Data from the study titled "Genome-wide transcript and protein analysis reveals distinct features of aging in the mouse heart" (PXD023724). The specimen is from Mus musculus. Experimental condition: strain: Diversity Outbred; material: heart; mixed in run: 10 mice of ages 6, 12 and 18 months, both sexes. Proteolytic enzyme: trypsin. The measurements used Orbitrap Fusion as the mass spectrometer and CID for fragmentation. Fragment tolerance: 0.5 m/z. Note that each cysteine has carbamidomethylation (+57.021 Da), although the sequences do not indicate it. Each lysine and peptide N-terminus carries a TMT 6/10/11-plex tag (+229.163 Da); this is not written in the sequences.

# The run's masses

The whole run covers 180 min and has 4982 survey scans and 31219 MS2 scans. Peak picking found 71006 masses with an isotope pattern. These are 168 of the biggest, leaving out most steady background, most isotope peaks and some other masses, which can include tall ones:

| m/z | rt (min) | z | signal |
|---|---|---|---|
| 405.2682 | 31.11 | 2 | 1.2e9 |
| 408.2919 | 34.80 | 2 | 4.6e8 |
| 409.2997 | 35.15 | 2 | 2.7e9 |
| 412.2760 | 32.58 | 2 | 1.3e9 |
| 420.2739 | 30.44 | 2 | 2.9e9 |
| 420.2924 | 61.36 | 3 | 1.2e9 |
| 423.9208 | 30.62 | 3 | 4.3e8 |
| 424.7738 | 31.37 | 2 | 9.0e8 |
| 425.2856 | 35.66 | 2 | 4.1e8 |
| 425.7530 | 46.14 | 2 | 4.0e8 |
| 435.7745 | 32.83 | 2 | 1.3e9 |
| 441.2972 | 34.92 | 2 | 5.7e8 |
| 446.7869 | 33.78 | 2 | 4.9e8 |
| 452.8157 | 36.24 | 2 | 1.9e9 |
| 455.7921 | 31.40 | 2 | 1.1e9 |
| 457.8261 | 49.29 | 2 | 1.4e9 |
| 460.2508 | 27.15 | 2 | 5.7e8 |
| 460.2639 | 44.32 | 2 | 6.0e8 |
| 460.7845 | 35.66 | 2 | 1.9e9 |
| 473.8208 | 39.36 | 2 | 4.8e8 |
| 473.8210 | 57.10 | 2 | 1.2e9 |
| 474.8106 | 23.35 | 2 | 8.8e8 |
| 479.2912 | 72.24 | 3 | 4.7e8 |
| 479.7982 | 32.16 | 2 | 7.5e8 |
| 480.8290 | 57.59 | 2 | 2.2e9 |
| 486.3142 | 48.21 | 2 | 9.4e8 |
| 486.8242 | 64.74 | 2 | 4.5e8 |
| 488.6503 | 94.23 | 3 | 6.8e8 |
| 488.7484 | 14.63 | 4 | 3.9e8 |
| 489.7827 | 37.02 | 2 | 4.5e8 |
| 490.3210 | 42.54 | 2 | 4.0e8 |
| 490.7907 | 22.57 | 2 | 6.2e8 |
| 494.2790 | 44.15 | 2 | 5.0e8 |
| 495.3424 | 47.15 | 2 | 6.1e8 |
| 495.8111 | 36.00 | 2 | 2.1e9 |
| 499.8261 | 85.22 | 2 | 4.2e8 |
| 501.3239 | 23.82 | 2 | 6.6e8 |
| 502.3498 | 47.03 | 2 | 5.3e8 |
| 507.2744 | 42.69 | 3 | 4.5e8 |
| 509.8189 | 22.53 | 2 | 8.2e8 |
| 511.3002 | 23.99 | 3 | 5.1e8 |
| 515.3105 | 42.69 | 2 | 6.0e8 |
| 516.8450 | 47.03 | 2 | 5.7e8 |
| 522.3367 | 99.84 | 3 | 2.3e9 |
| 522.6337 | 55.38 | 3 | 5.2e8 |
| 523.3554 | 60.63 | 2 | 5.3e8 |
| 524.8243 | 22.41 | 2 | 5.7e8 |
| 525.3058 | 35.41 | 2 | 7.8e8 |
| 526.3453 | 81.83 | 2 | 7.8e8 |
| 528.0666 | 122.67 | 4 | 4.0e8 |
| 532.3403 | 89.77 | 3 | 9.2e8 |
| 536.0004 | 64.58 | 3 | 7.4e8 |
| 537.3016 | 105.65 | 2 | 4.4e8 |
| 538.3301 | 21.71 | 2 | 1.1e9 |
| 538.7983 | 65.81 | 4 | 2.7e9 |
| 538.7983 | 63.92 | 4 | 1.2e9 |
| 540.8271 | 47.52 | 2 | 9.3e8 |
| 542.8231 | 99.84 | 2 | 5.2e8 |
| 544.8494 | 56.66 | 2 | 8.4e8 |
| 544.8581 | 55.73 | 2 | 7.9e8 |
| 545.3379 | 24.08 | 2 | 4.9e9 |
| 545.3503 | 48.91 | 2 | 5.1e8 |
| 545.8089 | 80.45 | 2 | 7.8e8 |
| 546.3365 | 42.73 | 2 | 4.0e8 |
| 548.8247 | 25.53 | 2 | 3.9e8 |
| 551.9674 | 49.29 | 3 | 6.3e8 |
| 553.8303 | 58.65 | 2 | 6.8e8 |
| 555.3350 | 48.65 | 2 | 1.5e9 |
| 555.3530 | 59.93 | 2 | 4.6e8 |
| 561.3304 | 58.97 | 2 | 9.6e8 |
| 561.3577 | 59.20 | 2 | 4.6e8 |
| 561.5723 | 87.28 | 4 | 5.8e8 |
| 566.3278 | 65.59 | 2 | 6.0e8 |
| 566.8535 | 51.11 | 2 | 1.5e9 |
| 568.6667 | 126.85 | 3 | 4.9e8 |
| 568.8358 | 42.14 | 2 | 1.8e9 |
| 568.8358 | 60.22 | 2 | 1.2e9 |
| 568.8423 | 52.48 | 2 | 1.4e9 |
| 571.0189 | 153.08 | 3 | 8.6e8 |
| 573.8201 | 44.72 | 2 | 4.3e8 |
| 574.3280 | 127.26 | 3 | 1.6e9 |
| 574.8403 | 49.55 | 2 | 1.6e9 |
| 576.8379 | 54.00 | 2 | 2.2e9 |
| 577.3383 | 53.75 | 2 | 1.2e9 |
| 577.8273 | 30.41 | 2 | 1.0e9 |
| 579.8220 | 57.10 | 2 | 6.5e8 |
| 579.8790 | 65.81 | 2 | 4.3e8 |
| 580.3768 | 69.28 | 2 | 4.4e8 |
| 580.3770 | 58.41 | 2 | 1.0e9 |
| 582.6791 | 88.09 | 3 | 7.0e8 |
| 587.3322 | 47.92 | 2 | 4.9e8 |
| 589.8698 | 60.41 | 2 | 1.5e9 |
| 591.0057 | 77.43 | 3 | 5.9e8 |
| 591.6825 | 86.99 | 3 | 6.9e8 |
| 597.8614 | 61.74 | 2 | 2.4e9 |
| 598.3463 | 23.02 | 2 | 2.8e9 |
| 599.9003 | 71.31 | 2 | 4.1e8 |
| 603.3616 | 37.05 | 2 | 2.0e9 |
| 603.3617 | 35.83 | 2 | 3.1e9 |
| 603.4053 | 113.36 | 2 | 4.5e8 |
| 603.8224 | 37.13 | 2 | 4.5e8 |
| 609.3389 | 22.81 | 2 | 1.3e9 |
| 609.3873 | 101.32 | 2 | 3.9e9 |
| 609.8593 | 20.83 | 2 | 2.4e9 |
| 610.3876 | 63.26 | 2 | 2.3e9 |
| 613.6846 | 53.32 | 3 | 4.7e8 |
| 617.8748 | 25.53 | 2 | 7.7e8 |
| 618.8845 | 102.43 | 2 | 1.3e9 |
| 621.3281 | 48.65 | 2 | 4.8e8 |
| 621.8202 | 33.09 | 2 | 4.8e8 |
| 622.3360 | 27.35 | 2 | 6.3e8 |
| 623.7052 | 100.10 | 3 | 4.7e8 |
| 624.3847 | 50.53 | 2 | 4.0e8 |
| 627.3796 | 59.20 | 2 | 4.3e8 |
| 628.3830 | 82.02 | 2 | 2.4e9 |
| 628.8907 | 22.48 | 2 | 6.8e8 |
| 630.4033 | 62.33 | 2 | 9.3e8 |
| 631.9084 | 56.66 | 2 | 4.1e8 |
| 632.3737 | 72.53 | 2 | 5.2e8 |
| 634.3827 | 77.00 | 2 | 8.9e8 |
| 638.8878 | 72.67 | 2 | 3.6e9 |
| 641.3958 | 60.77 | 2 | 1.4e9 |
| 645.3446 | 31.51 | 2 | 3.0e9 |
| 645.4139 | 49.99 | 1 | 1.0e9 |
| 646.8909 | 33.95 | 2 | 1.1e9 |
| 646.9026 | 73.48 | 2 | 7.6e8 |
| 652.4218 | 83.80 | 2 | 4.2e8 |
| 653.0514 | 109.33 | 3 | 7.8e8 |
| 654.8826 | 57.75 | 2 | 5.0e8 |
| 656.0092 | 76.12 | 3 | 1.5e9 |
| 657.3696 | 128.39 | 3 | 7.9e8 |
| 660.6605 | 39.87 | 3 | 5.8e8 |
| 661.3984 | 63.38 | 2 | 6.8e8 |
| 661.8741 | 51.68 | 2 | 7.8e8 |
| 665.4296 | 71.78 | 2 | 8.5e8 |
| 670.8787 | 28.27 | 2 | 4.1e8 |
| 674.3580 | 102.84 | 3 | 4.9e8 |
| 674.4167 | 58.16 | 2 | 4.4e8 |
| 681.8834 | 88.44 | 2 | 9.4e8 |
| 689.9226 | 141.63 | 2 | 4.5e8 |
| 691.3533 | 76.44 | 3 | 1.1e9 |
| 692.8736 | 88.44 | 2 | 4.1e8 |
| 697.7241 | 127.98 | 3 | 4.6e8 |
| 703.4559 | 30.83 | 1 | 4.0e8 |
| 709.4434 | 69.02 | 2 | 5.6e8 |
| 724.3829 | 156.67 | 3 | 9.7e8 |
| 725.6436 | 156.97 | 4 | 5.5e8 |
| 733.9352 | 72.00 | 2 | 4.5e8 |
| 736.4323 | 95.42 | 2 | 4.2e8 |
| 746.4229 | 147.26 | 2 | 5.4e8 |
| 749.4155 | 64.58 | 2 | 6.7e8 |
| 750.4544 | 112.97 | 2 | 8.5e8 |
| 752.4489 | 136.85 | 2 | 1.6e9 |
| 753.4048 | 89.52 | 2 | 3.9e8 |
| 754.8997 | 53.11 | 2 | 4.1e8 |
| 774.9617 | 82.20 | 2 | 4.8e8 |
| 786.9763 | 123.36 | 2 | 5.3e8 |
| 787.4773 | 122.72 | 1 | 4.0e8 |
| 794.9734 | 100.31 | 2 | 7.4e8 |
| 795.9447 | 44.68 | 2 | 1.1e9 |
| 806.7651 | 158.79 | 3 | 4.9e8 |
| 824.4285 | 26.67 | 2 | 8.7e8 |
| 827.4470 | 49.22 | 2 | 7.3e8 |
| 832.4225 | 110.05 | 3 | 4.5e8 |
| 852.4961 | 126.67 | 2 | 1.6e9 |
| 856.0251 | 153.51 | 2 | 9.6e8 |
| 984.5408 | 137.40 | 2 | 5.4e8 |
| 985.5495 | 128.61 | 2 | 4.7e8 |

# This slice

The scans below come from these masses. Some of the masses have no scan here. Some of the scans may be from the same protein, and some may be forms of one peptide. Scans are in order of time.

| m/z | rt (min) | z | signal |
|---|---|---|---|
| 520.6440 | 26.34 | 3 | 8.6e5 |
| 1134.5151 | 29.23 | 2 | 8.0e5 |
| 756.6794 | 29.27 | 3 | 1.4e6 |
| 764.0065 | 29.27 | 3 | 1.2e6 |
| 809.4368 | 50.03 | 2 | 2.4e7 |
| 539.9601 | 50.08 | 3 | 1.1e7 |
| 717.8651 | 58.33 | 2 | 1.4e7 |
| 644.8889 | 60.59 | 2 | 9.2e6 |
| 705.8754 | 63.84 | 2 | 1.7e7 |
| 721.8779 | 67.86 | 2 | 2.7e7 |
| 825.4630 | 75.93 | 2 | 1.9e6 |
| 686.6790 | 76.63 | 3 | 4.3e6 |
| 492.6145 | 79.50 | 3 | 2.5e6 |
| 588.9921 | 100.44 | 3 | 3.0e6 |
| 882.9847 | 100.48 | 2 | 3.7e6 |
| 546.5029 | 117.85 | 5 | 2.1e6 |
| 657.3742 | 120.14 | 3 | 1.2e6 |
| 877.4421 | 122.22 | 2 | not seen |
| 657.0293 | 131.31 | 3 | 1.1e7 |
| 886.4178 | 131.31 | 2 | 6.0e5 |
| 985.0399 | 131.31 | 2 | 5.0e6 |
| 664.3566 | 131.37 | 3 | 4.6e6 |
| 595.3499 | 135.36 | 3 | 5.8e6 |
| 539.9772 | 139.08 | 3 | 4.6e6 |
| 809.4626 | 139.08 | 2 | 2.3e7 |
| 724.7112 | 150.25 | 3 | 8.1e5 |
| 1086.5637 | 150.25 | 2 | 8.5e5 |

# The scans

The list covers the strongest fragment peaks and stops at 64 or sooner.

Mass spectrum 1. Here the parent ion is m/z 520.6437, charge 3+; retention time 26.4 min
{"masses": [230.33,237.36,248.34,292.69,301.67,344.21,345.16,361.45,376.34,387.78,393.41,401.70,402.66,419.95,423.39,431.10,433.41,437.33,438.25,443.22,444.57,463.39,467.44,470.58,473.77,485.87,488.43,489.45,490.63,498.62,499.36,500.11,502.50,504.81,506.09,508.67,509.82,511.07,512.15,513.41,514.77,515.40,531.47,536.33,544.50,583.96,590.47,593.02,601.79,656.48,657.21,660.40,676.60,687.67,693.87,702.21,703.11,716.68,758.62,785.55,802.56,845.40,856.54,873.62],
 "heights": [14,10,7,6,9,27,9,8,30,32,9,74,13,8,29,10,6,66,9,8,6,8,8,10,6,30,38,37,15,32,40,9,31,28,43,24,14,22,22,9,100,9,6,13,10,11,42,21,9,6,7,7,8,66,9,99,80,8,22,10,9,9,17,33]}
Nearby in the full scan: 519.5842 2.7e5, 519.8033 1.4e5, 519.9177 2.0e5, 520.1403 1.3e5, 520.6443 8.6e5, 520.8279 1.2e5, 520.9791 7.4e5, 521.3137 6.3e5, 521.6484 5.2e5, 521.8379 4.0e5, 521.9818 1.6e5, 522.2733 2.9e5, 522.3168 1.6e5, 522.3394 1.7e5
Putative IDs:
* SREAEAPTLK, 0.99
Protein: Apoptotic chromatin condensation inducer in the nucleus (Acin1, Q9JIX8)
Peaks accounted for: b2^2 = 237.36, y1 = 376.34, b5^2 = 401.70, b6^2 = 437.33, y6^2 = 444.57, b7^2 = 485.87, y2 = 489.45, y2 isotope = 490.63, precursor-18^3 = 514.77, b8^2 = 536.33, y8^2 = 544.50, b9-18^2 = 583.96, y3 = 590.47, b9^2 = 593.02, b4-17 = 656.48, y4 = 687.67, y5 = 758.62, b5 = 802.56, b6 = 873.62

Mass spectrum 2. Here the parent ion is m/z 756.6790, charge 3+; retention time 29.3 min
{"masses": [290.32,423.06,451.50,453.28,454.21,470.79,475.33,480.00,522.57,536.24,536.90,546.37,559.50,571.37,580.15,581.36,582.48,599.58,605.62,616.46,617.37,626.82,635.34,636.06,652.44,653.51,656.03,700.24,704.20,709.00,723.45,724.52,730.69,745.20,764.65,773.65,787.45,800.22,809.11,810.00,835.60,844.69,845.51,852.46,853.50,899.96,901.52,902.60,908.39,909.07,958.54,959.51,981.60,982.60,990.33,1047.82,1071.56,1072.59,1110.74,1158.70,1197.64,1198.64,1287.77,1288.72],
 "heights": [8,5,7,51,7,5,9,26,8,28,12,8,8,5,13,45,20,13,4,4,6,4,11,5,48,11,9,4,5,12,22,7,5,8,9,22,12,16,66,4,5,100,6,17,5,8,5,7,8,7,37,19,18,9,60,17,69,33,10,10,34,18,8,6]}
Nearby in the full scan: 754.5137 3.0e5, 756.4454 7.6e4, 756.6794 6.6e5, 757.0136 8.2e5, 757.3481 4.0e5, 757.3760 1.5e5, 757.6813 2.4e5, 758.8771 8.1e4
Putative IDs:
* EEAGGGGGGGISEEEAAQYDR, 0.99
Protein: SUMO-activating enzyme subunit 1 (Sae1, Q9R1T2)
Peaks accounted for: y2 = 290.32, y3 = 453.28, y3 isotope = 454.21, b10-18^2 = 470.79, b10^2 = 480.00, b11^2 = 536.24, b3 = 559.50, b12^2 = 580.15, y4 = 581.36, y4 isotope = 582.48, y10^2 = 599.58, b4 = 616.46, y5-17 or b13-18^2 = 635.34, y5 = 652.44, y5 isotope = 653.51, y11^2 = 656.03, b14^2 = 709.00, y6 = 723.45, y6 isotope = 724.52, b15-18^2 = 764.65, b15^2 = 773.65, b7 = 787.45, b16-18^2 = 800.22, b16^2 = 809.11, b17^2 = 844.69, y7 = 852.46, y7 isotope = 853.50, b9 = 901.52, b18^2 = 908.39, b10 = 958.54, b10 isotope = 959.51, y8 = 981.60, y8 isotope = 982.60, b19^2 = 990.33, b20^2 = 1047.82, b11 = 1071.56, b11 isotope = 1072.59, b12 = 1158.70, y10 = 1197.64, y10 isotope = 1198.64, b13 = 1287.77, b13 isotope = 1288.72

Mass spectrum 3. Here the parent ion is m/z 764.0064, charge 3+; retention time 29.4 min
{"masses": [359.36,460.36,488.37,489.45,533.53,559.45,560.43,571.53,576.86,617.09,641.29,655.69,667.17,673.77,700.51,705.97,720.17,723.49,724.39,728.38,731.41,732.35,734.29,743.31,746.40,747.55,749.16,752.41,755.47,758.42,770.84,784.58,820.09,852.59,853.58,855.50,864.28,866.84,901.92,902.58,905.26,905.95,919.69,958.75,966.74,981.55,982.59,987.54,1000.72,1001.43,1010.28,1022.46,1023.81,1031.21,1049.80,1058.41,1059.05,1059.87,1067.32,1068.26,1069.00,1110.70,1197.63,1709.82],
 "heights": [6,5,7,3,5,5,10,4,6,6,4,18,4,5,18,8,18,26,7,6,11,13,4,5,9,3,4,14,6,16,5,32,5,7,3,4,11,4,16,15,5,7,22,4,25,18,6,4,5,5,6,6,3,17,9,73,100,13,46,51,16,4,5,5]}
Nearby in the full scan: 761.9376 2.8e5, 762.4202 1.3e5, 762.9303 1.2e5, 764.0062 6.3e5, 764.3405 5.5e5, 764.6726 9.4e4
Putative IDs: unidentified

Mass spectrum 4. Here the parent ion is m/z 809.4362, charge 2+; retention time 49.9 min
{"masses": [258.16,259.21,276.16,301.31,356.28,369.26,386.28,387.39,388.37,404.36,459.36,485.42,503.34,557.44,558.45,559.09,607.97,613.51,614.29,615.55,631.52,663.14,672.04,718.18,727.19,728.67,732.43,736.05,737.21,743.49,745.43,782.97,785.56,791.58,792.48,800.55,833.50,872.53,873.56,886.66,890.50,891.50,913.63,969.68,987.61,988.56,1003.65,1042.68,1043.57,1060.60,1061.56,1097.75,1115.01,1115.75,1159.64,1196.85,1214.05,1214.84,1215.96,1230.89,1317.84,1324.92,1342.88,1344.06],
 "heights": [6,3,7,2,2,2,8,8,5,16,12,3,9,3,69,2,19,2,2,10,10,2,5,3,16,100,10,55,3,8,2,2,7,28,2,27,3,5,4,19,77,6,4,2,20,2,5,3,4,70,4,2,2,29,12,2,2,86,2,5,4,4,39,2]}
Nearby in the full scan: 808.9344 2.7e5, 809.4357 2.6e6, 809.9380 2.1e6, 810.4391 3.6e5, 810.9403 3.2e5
Putative IDs:
* ASAVGIGTTQVQQE, 0.99
Protein: MICOS complex subunit Mic60 (Immt, Q8CAQ8)
Peaks accounted for: y2-18 = 258.16, y2 = 276.16, b1 = 301.31, y3-18 = 386.28, b2 = 388.37, y3 = 404.36, b3 = 459.36, y4-18 = 485.42, y4 = 503.34, b4 = 558.45, y5-18 = 613.51, b5 = 615.55, y5 = 631.52, b6 = 728.67, y6 = 732.43, b7 = 785.56, precursor-18^2 = 800.55, y7 = 833.50, y8-18 = 872.53, b8 = 886.66, y8 = 890.50, y8 isotope = 891.50, b9-18 = 969.68, b9 = 987.61, b9 isotope = 988.56, y9 = 1003.65, y10-18 = 1042.68, y10-17 = 1043.57, y10 = 1060.60, y10 isotope = 1061.56, b10-18 = 1097.75, b10 = 1115.75, y11 = 1159.64, b11-18 = 1196.85, b11 = 1214.84, b11 isotope = 1215.96, y13 = 1317.84, b12-18 = 1324.92, b12 = 1342.88, b12 isotope = 1344.06

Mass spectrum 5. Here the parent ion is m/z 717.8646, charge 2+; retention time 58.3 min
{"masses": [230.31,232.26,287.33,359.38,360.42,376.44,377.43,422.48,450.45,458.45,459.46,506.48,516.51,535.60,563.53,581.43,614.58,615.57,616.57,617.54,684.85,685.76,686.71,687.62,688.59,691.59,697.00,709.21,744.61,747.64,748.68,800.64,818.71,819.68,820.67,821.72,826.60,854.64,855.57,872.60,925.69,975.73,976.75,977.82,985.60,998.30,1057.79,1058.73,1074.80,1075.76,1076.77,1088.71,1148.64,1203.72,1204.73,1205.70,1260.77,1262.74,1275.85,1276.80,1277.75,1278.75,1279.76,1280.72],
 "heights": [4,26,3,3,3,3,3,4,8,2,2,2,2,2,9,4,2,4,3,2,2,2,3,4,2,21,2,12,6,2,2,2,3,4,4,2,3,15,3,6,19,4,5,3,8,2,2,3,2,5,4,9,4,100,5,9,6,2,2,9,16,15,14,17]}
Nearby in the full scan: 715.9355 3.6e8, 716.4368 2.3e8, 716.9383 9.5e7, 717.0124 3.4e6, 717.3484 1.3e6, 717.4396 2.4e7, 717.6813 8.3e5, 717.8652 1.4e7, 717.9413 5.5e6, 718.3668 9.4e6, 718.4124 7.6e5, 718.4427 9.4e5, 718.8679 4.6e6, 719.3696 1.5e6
Putative IDs:
* GYLQYAYDGR, 0.99
Protein: H-2 class I histocompatibility antigen, Q10 alpha chain (H2-Q10, P01898)
Peaks accounted for: y2 = 232.26, b1 = 287.33, a2 = 422.48, b2 = 450.45, a3 = 535.60, b3 = 563.53, y5 = 581.43, b4 = 691.59, precursor-18^2 = 709.21, y6 = 744.61, a5 = 826.60, b5 = 854.64, y7 = 872.60, b6 = 925.69, y8 = 985.60, b7 = 1088.71, y9 = 1148.64, b8 = 1203.72, b8 isotope = 1204.73, b9 = 1260.77

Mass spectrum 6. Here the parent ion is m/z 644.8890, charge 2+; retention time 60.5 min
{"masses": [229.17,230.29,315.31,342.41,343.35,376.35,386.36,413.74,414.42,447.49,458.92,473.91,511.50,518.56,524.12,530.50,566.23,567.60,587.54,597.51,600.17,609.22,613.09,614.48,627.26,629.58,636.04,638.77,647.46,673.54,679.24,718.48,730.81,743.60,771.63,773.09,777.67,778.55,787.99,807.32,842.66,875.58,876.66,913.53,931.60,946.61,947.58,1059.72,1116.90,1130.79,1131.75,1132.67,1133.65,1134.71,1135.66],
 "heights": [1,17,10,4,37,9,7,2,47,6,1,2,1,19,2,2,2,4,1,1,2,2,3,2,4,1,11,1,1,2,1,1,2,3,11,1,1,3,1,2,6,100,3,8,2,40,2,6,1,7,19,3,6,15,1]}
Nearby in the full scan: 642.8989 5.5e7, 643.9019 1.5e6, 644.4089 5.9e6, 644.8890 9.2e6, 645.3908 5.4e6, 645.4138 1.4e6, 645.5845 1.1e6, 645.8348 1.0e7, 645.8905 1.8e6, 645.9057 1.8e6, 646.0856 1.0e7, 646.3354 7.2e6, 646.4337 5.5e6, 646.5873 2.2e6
Putative IDs:
* LAPMEAAK, 0.99
Protein: Solute carrier family 25 member 3 (Slc25a3, Q8VEM8)
Peaks accounted for: a1 = 315.31, b1 = 343.35, y1 = 376.35, a2 = 386.36, b2 = 414.42, y2 = 447.49, y7^2 = 473.91, y3 = 518.56, precursor-18^2 = 636.04, a5 = 743.60, b5 = 771.63, y5 = 778.55, b6 = 842.66, y6 = 875.58, y6 isotope = 876.66, b7 = 913.53, y7 = 946.61, y7 isotope = 947.58

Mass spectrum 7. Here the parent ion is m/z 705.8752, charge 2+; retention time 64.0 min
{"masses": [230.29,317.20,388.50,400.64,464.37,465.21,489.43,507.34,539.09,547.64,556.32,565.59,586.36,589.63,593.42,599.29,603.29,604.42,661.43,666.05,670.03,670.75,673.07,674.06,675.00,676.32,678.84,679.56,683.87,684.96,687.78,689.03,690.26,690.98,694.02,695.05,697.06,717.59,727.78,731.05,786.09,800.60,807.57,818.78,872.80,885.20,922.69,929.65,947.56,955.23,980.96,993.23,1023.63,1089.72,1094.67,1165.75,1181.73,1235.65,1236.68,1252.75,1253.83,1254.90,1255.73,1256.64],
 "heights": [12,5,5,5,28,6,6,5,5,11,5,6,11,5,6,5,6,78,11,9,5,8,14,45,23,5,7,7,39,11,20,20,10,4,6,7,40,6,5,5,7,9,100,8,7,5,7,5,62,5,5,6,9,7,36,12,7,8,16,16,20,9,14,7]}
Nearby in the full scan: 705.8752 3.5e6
Putative IDs:
* SATDLTEFAAR, 0.99
Protein: 3-ketoacyl-CoA thiolase, mitochondrial (Acaa2, Q8BWT1)
Peaks accounted for: y4 = 464.37, y4 isotope = 465.21, b3 = 489.43, b4-18 = 586.36, y5 = 593.42, b4 = 604.42, precursor-18^2 = 697.06, b5 = 717.59, b6-18 = 800.60, y7 = 807.57, y8 = 922.69, b7-18 = 929.65, b7 = 947.56, y9 = 1023.63, y10 = 1094.67, b9 = 1165.75, b10 = 1236.68

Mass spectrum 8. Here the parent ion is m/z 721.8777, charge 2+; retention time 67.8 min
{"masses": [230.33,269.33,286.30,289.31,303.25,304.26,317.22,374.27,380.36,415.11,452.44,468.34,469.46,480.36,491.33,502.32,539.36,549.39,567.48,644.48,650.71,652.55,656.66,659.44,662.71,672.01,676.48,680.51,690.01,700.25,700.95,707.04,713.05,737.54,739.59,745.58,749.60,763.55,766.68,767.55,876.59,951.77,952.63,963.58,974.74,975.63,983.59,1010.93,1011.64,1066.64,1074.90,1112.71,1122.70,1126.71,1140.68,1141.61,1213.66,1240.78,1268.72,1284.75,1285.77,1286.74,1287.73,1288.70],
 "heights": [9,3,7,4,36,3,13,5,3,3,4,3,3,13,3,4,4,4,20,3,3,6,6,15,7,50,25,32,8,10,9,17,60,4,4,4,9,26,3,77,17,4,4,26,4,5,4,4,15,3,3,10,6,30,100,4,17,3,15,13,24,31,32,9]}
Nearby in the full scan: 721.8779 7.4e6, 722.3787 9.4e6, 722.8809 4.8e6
Putative IDs:
* SYSLSPFEQR, 0.99
Protein: Cytochrome b-c1 complex subunit 8 (Uqcrq, Q9CQ69)
Peaks accounted for: y2-17 = 286.30, a1 = 289.31, y2 = 303.25, b1 = 317.22, a2 = 452.44, b2 = 480.36, a3 = 539.36, b3-18 = 549.39, b3 = 567.48, a4 = 652.55, y5-17 = 659.44, y5 = 676.48, b4 = 680.51, precursor-18^2 = 713.05, a5 = 739.59, y6-18 = 745.58, b5-18 = 749.60, y6 = 763.55, b5 = 767.55, y7 = 876.59, y8 = 963.58, b7 = 1011.64, a8 = 1112.71, b8-18 = 1122.70, y9 = 1126.71, b8 = 1140.68, b8 isotope = 1141.61, a9 = 1240.78, b9 = 1268.72

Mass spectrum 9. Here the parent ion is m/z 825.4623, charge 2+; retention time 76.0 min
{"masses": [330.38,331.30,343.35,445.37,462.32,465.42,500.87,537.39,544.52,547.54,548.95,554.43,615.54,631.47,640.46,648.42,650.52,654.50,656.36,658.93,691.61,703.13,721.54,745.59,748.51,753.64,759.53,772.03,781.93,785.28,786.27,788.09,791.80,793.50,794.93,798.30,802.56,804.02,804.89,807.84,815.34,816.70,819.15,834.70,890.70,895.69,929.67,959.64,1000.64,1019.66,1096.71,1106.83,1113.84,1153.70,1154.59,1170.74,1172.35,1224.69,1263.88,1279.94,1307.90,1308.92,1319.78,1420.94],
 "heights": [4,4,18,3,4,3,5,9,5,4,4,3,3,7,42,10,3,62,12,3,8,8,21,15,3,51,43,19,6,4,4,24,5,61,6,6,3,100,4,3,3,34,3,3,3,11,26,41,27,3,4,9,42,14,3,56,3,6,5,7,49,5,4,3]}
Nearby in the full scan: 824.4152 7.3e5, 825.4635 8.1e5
Putative IDs:
* TNVSGGAIALGHPLGG, 0.99
Protein: 3-ketoacyl-CoA thiolase, mitochondrial (Acaa2, Q8BWT1)
Peaks accounted for: y4 = 343.35, b2 = 445.37, y5-18 = 462.32, y6 = 537.39, b3 = 544.52, b4 = 631.47, y7 = 650.52, b12^2 = 654.50, b13^2 = 703.13, y8 = 721.54, b6 = 745.59, b14^2 = 759.53, b15^2 = 788.09, precursor-18^2 = 816.70, y9 = 834.70, b8 = 929.67, b9 = 1000.64, y12 = 1019.66, b10-17 = 1096.71, y13 = 1106.83, b10 = 1113.84, b11-17 = 1153.70, b11-17 isotope = 1154.59, b11 = 1170.74, a12 = 1279.94, b12 = 1307.90, b12 isotope = 1308.92, y15 = 1319.78

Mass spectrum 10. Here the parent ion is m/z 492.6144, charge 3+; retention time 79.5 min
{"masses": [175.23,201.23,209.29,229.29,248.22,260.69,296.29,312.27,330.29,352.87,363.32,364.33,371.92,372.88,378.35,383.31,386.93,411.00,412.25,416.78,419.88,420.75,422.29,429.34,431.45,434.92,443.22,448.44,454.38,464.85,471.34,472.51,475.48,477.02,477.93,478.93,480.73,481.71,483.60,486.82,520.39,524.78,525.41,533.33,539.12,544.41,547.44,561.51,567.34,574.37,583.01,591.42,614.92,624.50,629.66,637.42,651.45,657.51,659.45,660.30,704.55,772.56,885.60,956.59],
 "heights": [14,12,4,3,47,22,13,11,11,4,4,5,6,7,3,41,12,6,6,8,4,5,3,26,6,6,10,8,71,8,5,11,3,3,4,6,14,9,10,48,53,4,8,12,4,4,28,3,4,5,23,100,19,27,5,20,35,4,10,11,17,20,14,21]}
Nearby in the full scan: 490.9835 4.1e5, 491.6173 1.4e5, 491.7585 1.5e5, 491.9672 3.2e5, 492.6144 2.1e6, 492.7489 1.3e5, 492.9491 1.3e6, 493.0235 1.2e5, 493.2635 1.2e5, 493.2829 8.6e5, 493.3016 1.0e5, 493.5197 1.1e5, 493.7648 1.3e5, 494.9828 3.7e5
Putative IDs:
* DLNSLIAHAHR, 0.99
Protein: MICOS complex subunit Mic60 (Immt, Q8CAQ8)
Peaks accounted for: y1 = 175.23, y4^2 = 260.69, y5^2 = 296.29, y2 = 312.27, b4^2 = 330.29, y6^2 = 352.87, y3 = 383.31, b5^2 = 386.93, b6^2 = 443.22, b7^2 = 478.93, precursor-18^3 = 486.82, y4 = 520.39, a3 = 544.41, b8^2 = 547.44, b9^2 = 583.01, y5 = 591.42, b10^2 = 651.45, b4 = 659.45, y6 = 704.55, b5 = 772.56, b6 = 885.60, b7 = 956.59

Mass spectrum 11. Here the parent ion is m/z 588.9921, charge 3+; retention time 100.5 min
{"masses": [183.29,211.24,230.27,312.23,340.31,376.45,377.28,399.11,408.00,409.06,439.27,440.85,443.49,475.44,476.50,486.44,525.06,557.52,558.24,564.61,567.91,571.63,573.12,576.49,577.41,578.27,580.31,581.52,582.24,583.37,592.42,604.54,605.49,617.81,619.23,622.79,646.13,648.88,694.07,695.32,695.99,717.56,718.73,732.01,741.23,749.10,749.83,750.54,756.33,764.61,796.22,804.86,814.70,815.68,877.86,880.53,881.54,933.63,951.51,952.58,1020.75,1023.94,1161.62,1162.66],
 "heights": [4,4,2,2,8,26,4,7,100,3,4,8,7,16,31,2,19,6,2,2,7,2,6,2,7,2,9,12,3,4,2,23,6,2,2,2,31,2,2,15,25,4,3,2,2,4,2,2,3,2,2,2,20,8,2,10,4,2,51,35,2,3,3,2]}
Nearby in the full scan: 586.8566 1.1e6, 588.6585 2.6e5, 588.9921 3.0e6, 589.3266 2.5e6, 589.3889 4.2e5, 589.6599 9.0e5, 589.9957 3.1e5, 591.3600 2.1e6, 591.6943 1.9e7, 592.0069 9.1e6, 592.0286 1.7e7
Putative IDs:
* FNEEMAPIEVK, 0.99
Protein: 3-ketoacyl-CoA thiolase, mitochondrial (Acaa2, Q8BWT1)
Peaks accounted for: y1 = 376.45, y5^2 = 408.00, b5^2 = 440.85, y6^2 = 443.49, y2 = 475.44, b6^2 = 476.50, b7^2 = 525.06, b8^2 = 581.52, y3 = 604.54, y3 isotope = 605.49, b9^2 = 646.13, y10^2 or b10^2 = 695.32, y4 = 717.56, y5 = 814.70, y5 isotope = 815.68, b5 = 880.53, b5 isotope = 881.54, b6 = 951.51, b6 isotope = 952.58, b8 = 1161.62, b8 isotope = 1162.66

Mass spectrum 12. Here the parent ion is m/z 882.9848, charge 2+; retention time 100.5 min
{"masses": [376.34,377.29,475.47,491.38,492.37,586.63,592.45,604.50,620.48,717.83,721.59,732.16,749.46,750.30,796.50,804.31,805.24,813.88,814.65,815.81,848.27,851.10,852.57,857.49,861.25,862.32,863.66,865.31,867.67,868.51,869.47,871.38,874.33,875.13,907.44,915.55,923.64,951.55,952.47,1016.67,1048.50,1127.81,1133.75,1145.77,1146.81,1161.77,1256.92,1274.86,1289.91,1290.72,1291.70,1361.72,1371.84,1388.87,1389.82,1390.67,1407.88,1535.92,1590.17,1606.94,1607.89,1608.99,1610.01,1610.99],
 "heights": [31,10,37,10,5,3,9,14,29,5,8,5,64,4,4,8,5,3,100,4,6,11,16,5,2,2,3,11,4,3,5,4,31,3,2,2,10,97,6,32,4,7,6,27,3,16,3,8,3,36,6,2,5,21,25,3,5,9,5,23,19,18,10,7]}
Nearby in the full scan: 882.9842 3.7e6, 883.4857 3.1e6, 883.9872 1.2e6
The same neutral mass as scan 11, at another charge and at about the same time. Shared peaks include scan 11's b6, b8, y1, y2, y3 and y5.
Putative IDs:
* FNEEMAPIEVK, 0.99
Protein: 3-ketoacyl-CoA thiolase, mitochondrial (Acaa2, Q8BWT1)
Peaks accounted for: y1 = 376.34, y2 = 475.47, b2 = 491.38, y3-18 = 586.63, a3 = 592.45, y3 = 604.50, b3 = 620.48, a4 = 721.59, b4 = 749.46, b4 isotope = 750.30, y5 = 814.65, y5 isotope = 815.81, a5 = 852.57, y6-18 = 867.67, precursor-18^2 = 874.33, a6 = 923.64, b6 = 951.55, b6 isotope = 952.47, y7 = 1016.67, b7 = 1048.50, y8-18 = 1127.81, a8 = 1133.75, y8 = 1145.77, y8 isotope = 1146.81, b8 = 1161.77, y9-18 = 1256.92, y9 = 1274.86, b9 = 1290.72, b9 isotope = 1291.70, a10 = 1361.72, y10 = 1388.87, b10 = 1389.82, b10 isotope = 1390.67

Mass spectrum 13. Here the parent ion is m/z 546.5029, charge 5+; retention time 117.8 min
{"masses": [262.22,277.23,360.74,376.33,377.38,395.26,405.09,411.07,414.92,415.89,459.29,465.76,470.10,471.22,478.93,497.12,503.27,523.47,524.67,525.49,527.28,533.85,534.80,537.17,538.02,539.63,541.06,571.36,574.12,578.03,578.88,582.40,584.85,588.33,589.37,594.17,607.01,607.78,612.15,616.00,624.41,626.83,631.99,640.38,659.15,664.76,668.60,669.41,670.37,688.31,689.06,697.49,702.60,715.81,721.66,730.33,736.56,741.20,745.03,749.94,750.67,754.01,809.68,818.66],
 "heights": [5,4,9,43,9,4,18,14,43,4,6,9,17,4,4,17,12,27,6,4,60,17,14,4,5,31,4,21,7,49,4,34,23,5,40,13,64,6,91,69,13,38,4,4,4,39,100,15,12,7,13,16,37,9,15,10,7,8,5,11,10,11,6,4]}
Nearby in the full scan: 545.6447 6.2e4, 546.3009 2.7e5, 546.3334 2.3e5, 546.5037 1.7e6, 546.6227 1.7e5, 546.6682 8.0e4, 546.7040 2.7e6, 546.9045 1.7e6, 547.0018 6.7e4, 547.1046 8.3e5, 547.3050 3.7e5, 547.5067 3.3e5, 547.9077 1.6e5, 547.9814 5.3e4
Putative IDs:
* QLKPPAELYPEDINTFK plus a calcium ion in place of two protons (+37.947 Da), site not determined, 0.90
Protein: MICOS complex subunit Mic60 (Immt, Q8CAQ8)
Peaks accounted for: y2^2 = 262.22, y1 = 376.33, y1 isotope = 377.38, b3^2 = 414.92, y2 = 523.47, b7^2 = 612.15, y8^2 = 616.00, y3 = 624.41, b8^2 = 668.60, y9^2 = 697.49, b9-18^2 = 741.20, b9^2 = 749.94, y10^2 = 754.01, y11^2 = 818.66

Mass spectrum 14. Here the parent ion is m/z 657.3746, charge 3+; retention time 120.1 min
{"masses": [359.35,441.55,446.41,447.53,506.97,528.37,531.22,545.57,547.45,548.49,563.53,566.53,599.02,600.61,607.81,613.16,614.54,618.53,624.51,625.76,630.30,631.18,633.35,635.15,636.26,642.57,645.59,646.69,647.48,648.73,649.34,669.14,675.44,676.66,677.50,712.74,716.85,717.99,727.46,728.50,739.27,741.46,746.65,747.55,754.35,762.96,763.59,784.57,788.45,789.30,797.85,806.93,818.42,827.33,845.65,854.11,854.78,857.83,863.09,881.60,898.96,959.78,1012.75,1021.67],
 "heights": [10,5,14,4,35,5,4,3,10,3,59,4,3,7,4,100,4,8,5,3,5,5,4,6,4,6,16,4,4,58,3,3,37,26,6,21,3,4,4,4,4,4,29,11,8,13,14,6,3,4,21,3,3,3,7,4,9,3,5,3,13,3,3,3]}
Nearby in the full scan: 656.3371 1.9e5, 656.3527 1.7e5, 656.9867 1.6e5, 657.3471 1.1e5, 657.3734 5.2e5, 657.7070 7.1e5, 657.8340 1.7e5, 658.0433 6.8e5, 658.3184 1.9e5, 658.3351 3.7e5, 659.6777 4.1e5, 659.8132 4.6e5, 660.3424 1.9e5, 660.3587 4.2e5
Putative IDs:
* ANIQPQMLVAGATSIAR, 0.99
Protein: Vinculin (Vcl, Q64727)
Peaks accounted for: y3 = 359.35, y4 = 446.41, y4 isotope = 447.53, b7^2 = 506.97, b3 = 528.37, y11^2 = 545.57, y5 = 547.45, y5 isotope = 548.49, b8^2 = 563.53, b9^2 = 613.16, y6 = 618.53, b10^2 = 648.73, y7 = 675.44, b12^2 = 712.74, y8 = 746.65, y8 isotope = 747.55, b13^2 = 762.96, b14-18^2 = 797.85, y9 = 845.65, b15^2 = 863.09, b6 = 881.60, b16^2 = 898.96, b7 = 1012.75

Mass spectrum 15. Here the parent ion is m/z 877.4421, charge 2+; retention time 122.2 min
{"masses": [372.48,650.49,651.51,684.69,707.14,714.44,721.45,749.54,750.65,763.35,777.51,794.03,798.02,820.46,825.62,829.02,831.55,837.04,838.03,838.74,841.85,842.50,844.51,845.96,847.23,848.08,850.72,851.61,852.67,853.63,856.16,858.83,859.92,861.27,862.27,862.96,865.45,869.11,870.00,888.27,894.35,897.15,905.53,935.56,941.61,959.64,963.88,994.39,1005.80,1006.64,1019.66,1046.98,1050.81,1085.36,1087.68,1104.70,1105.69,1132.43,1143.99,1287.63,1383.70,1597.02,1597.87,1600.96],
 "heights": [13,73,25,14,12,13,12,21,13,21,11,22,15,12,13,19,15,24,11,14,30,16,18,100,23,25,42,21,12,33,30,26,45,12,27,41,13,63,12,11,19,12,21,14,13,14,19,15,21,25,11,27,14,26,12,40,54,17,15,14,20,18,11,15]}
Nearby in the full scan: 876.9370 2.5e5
Putative IDs:
* AAYDVSSFSFFQR, 0.35
Protein: Synaptobrevin homolog YKT6 (Ykt6, Q9CQW1), if the peptide is right
Peaks accounted for: b2 = 372.48, b4 = 650.49, b4 isotope = 651.51, y5 = 684.69, a5 = 721.45, b5 = 749.54, y6 = 831.55, b7-18 = 905.53, y8 = 1005.80, y9-17 = 1087.68, y9 = 1104.70

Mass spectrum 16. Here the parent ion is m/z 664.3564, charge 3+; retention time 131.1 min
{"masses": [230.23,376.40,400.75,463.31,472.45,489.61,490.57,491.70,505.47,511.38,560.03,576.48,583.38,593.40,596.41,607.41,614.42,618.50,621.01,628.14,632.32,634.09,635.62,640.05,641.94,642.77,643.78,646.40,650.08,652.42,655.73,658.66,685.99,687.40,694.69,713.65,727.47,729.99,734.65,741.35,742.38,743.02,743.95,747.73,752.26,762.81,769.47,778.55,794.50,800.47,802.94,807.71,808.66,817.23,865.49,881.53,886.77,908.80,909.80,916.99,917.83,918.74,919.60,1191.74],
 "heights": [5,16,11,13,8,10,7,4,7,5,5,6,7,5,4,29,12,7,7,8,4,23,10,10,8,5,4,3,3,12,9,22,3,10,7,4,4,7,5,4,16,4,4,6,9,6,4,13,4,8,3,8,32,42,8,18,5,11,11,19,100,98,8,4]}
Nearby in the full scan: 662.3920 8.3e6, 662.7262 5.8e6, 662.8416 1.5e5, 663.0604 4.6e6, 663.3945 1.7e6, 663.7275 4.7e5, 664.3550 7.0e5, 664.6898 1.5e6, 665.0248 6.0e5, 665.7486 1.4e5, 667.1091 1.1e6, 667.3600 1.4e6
Putative IDs: unidentified

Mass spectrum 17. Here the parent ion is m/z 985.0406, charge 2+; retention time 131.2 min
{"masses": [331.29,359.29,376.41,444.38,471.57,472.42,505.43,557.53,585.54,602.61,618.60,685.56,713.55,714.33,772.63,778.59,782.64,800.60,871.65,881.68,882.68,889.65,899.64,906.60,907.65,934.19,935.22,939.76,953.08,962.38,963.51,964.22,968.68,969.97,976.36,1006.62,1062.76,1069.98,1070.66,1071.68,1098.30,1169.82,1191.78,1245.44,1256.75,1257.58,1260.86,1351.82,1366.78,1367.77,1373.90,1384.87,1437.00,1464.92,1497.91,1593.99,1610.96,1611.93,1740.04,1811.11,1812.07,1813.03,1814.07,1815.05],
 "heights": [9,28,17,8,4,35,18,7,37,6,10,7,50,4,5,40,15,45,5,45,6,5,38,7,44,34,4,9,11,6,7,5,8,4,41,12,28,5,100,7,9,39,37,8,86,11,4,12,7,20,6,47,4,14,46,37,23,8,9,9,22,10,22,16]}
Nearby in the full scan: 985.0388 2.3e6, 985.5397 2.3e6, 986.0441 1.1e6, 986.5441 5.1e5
Putative IDs:
* EILQSVYECIEK, 0.99
Protein: Glycerol kinase (Gk, Q64516)
Peaks accounted for: a1 = 331.29, b1 = 359.29, y1 = 376.41, a2 = 444.38, b2 = 472.42, y2 = 505.43, a3 = 557.53, b3 = 585.54, y3 = 618.60, a4 = 685.56, b4 = 713.55, a5 = 772.63, y4 = 778.59, b5-18 = 782.64, b5 = 800.60, a6 = 871.65, b6-18 = 881.68, y5-18 = 889.65, b6 = 899.64, y5 = 907.65, precursor-18^2 = 976.36, b7 = 1062.76, y6 = 1070.66, y6 isotope = 1071.68, y7 = 1169.82, b8 = 1191.78, y8 = 1256.75, y8 isotope = 1257.58, b9 = 1351.82, y9-18 = 1366.78, y9-17 = 1367.77, y9 = 1384.87, a10 = 1437.00, b10 = 1464.92, y10 = 1497.91, b11 = 1593.99, y11 = 1610.96, y11 isotope = 1611.93

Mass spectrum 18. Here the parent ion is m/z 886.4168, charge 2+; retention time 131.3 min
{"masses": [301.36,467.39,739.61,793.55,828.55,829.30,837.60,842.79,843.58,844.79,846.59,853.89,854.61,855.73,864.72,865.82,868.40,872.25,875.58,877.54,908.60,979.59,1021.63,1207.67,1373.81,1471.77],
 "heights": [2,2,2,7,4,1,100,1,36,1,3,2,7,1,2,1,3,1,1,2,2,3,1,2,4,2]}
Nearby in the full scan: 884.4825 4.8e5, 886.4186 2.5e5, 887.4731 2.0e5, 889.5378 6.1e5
Putative IDs:
* APS[Phospho]WIDTGLSEMR, 0.65
Protein: Alpha-crystallin B chain (Cryab, P23927), if the peptide is right
Peaks accounted for: b1 = 301.36, b3-98 = 467.39, y7 = 793.55, precursor-98^2 = 837.60, b5-18 = 846.59, b6 = 979.59, y10 = 1207.67, y12-98 = 1373.81, y12 = 1471.77

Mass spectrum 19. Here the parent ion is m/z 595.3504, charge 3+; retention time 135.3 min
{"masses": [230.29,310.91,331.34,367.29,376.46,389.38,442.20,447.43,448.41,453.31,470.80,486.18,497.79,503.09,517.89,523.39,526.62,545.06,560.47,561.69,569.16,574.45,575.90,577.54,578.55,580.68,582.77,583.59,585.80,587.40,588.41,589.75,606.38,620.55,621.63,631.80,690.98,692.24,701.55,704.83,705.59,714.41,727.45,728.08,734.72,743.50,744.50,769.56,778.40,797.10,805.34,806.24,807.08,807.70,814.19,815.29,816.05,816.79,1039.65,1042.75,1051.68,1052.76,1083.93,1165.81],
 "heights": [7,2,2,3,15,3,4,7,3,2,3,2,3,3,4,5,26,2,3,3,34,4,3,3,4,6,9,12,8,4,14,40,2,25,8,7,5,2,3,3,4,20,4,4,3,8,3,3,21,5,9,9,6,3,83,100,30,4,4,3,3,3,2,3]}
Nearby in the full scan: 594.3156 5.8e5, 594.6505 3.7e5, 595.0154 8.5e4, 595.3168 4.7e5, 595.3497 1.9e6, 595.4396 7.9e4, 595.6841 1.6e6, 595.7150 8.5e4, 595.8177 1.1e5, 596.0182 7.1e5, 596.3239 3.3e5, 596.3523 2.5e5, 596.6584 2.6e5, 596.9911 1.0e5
Putative IDs: no peptide assigned

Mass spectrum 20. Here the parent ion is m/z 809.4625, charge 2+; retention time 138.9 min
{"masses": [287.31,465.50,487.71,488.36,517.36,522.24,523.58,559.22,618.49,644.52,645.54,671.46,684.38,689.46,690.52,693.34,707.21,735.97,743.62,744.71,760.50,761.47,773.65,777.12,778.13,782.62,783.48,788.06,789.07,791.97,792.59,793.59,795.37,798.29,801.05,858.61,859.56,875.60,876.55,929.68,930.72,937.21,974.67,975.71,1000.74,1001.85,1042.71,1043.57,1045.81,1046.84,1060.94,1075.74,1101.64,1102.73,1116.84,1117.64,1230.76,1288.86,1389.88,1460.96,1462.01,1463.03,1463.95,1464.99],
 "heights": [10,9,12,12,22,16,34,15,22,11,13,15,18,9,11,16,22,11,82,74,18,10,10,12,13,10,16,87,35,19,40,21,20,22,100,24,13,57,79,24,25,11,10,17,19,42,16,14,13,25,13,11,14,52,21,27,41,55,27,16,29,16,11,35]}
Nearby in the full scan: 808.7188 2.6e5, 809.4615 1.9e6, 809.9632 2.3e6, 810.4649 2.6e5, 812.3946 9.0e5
Putative IDs:
* TWTAADVAAIITR, 0.99
Protein: H-2 class I histocompatibility antigen, Q10 alpha chain (H2-Q10, P01898)
Peaks accounted for: y9^2 = 465.50, b2 = 517.36, b3 = 618.49, y6 = 644.52, b4-18 = 671.46, b4 = 689.46, y7 = 743.62, b5 = 760.50, b5 isotope = 761.47, y8 = 858.61, y8 isotope = 859.56, b6 = 875.60, y9 = 929.68, b7 = 974.67, y10 = 1000.74, b8 = 1045.81, y11 = 1101.64, b9 = 1116.84

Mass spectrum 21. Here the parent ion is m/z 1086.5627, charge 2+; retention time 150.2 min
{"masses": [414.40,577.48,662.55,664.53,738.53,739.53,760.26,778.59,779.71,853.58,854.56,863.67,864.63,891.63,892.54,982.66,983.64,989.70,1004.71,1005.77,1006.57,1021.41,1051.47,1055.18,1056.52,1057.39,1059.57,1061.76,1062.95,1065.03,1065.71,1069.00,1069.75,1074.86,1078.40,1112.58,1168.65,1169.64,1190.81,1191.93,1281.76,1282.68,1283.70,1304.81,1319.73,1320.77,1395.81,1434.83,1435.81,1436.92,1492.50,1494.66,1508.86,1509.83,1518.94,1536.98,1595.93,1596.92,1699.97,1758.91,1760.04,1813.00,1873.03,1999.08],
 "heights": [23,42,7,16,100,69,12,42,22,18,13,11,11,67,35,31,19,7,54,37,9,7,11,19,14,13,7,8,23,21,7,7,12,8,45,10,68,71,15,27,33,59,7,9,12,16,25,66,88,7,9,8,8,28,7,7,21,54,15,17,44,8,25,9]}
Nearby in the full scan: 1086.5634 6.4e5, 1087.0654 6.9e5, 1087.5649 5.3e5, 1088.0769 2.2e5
Putative IDs:
* ALYSNILGEEN[Deamidated]TYLWR, 0.99
Protein: Solute carrier family 25 member 3 (Slc25a3, Q8VEM8)
Peaks accounted for: b2 = 414.40, b3 = 577.48, b4 = 664.53, y5 = 738.53, b5 = 778.59, b5 isotope = 779.71, y6 = 853.58, a6 = 863.67, b6 = 891.63, b6 isotope = 892.54, y7 = 982.66, y7 isotope = 983.64, b7 = 1004.71, b7 isotope = 1005.77, b8 = 1061.76, y9 = 1168.65, b9 = 1190.81, y10 = 1281.76, b10 = 1319.73, b11 = 1434.83, y12 = 1508.86, b12-17 = 1518.94, y13 = 1595.93, y14 = 1758.91

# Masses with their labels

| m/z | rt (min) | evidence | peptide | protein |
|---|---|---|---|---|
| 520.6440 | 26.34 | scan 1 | SREAEAPTLK | Acin1 |
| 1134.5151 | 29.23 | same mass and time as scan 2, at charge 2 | EEAGGGGGGGISEEEAAQYDR | Sae1 |
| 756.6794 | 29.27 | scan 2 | EEAGGGGGGGISEEEAAQYDR | Sae1 |
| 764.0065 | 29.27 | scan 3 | unknown | - |
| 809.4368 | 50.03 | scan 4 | ASAVGIGTTQVQQE | Immt |
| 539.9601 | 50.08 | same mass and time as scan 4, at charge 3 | ASAVGIGTTQVQQE | Immt |
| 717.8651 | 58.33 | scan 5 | GYLQYAYDGR | H2-Q10 |
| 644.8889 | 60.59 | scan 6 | LAPMEAAK | Slc25a3 |
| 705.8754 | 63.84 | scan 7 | SATDLTEFAAR | Acaa2 |
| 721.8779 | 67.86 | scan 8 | SYSLSPFEQR | Uqcrq |
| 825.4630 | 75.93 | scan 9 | TNVSGGAIALGHPLGG | Acaa2 |
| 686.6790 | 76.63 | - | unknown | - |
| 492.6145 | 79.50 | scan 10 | DLNSLIAHAHR | Immt |
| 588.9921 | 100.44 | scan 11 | FNEEMAPIEVK | Acaa2 |
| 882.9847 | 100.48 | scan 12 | FNEEMAPIEVK | Acaa2 |
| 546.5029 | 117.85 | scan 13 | QLKPPAELYPEDINTFK plus a calcium ion in place of two protons (+37.947 Da), site not determined | Immt |
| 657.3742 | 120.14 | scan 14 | ANIQPQMLVAGATSIAR | Vcl |
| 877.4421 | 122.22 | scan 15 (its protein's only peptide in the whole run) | AAYDVSSFSFFQR (only a guess) | Ykt6, if the peptide is right (rests on one peptide) |
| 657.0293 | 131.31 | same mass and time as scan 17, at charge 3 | EILQSVYECIEK | Gk |
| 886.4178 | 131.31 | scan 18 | APS[Phospho]WIDTGLSEMR (uncertain) | Cryab, if the peptide is right |
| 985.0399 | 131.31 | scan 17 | EILQSVYECIEK | Gk |
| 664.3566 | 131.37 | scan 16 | unknown | - |
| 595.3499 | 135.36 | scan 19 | unknown | - |
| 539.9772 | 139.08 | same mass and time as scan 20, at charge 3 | TWTAADVAAIITR | H2-Q10 |
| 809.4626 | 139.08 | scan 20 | TWTAADVAAIITR | H2-Q10 |
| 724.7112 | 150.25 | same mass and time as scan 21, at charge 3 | ALYSNILGEEN[Deamidated]TYLWR | Slc25a3 |
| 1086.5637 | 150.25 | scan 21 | ALYSNILGEEN[Deamidated]TYLWR | Slc25a3 |

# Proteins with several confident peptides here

- Scans 4, 10 and 13: 3 peptides of MICOS complex subunit Mic60 (Immt, Q8CAQ8). These scans cover residues 399-409, 672-688 and 744-757 of its 757 residues.
- Scans 5 and 20: 2 peptides of H-2 class I histocompatibility antigen, Q10 alpha chain (H2-Q10, P01898). These scans cover residues 136-145 and 156-168 of its 325 residues.
- Scans 6 and 21: 2 peptides of Solute carrier family 25 member 3 (Slc25a3, Q8VEM8). These scans cover residues 141-156 and 175-182 of its 357 residues.
- Scans 7, 9, 11 and 12: 3 peptides of 3-ketoacyl-CoA thiolase, mitochondrial (Acaa2, Q8BWT1). These scans cover residues 28-38, 199-209 and 341-356 of its 397 residues.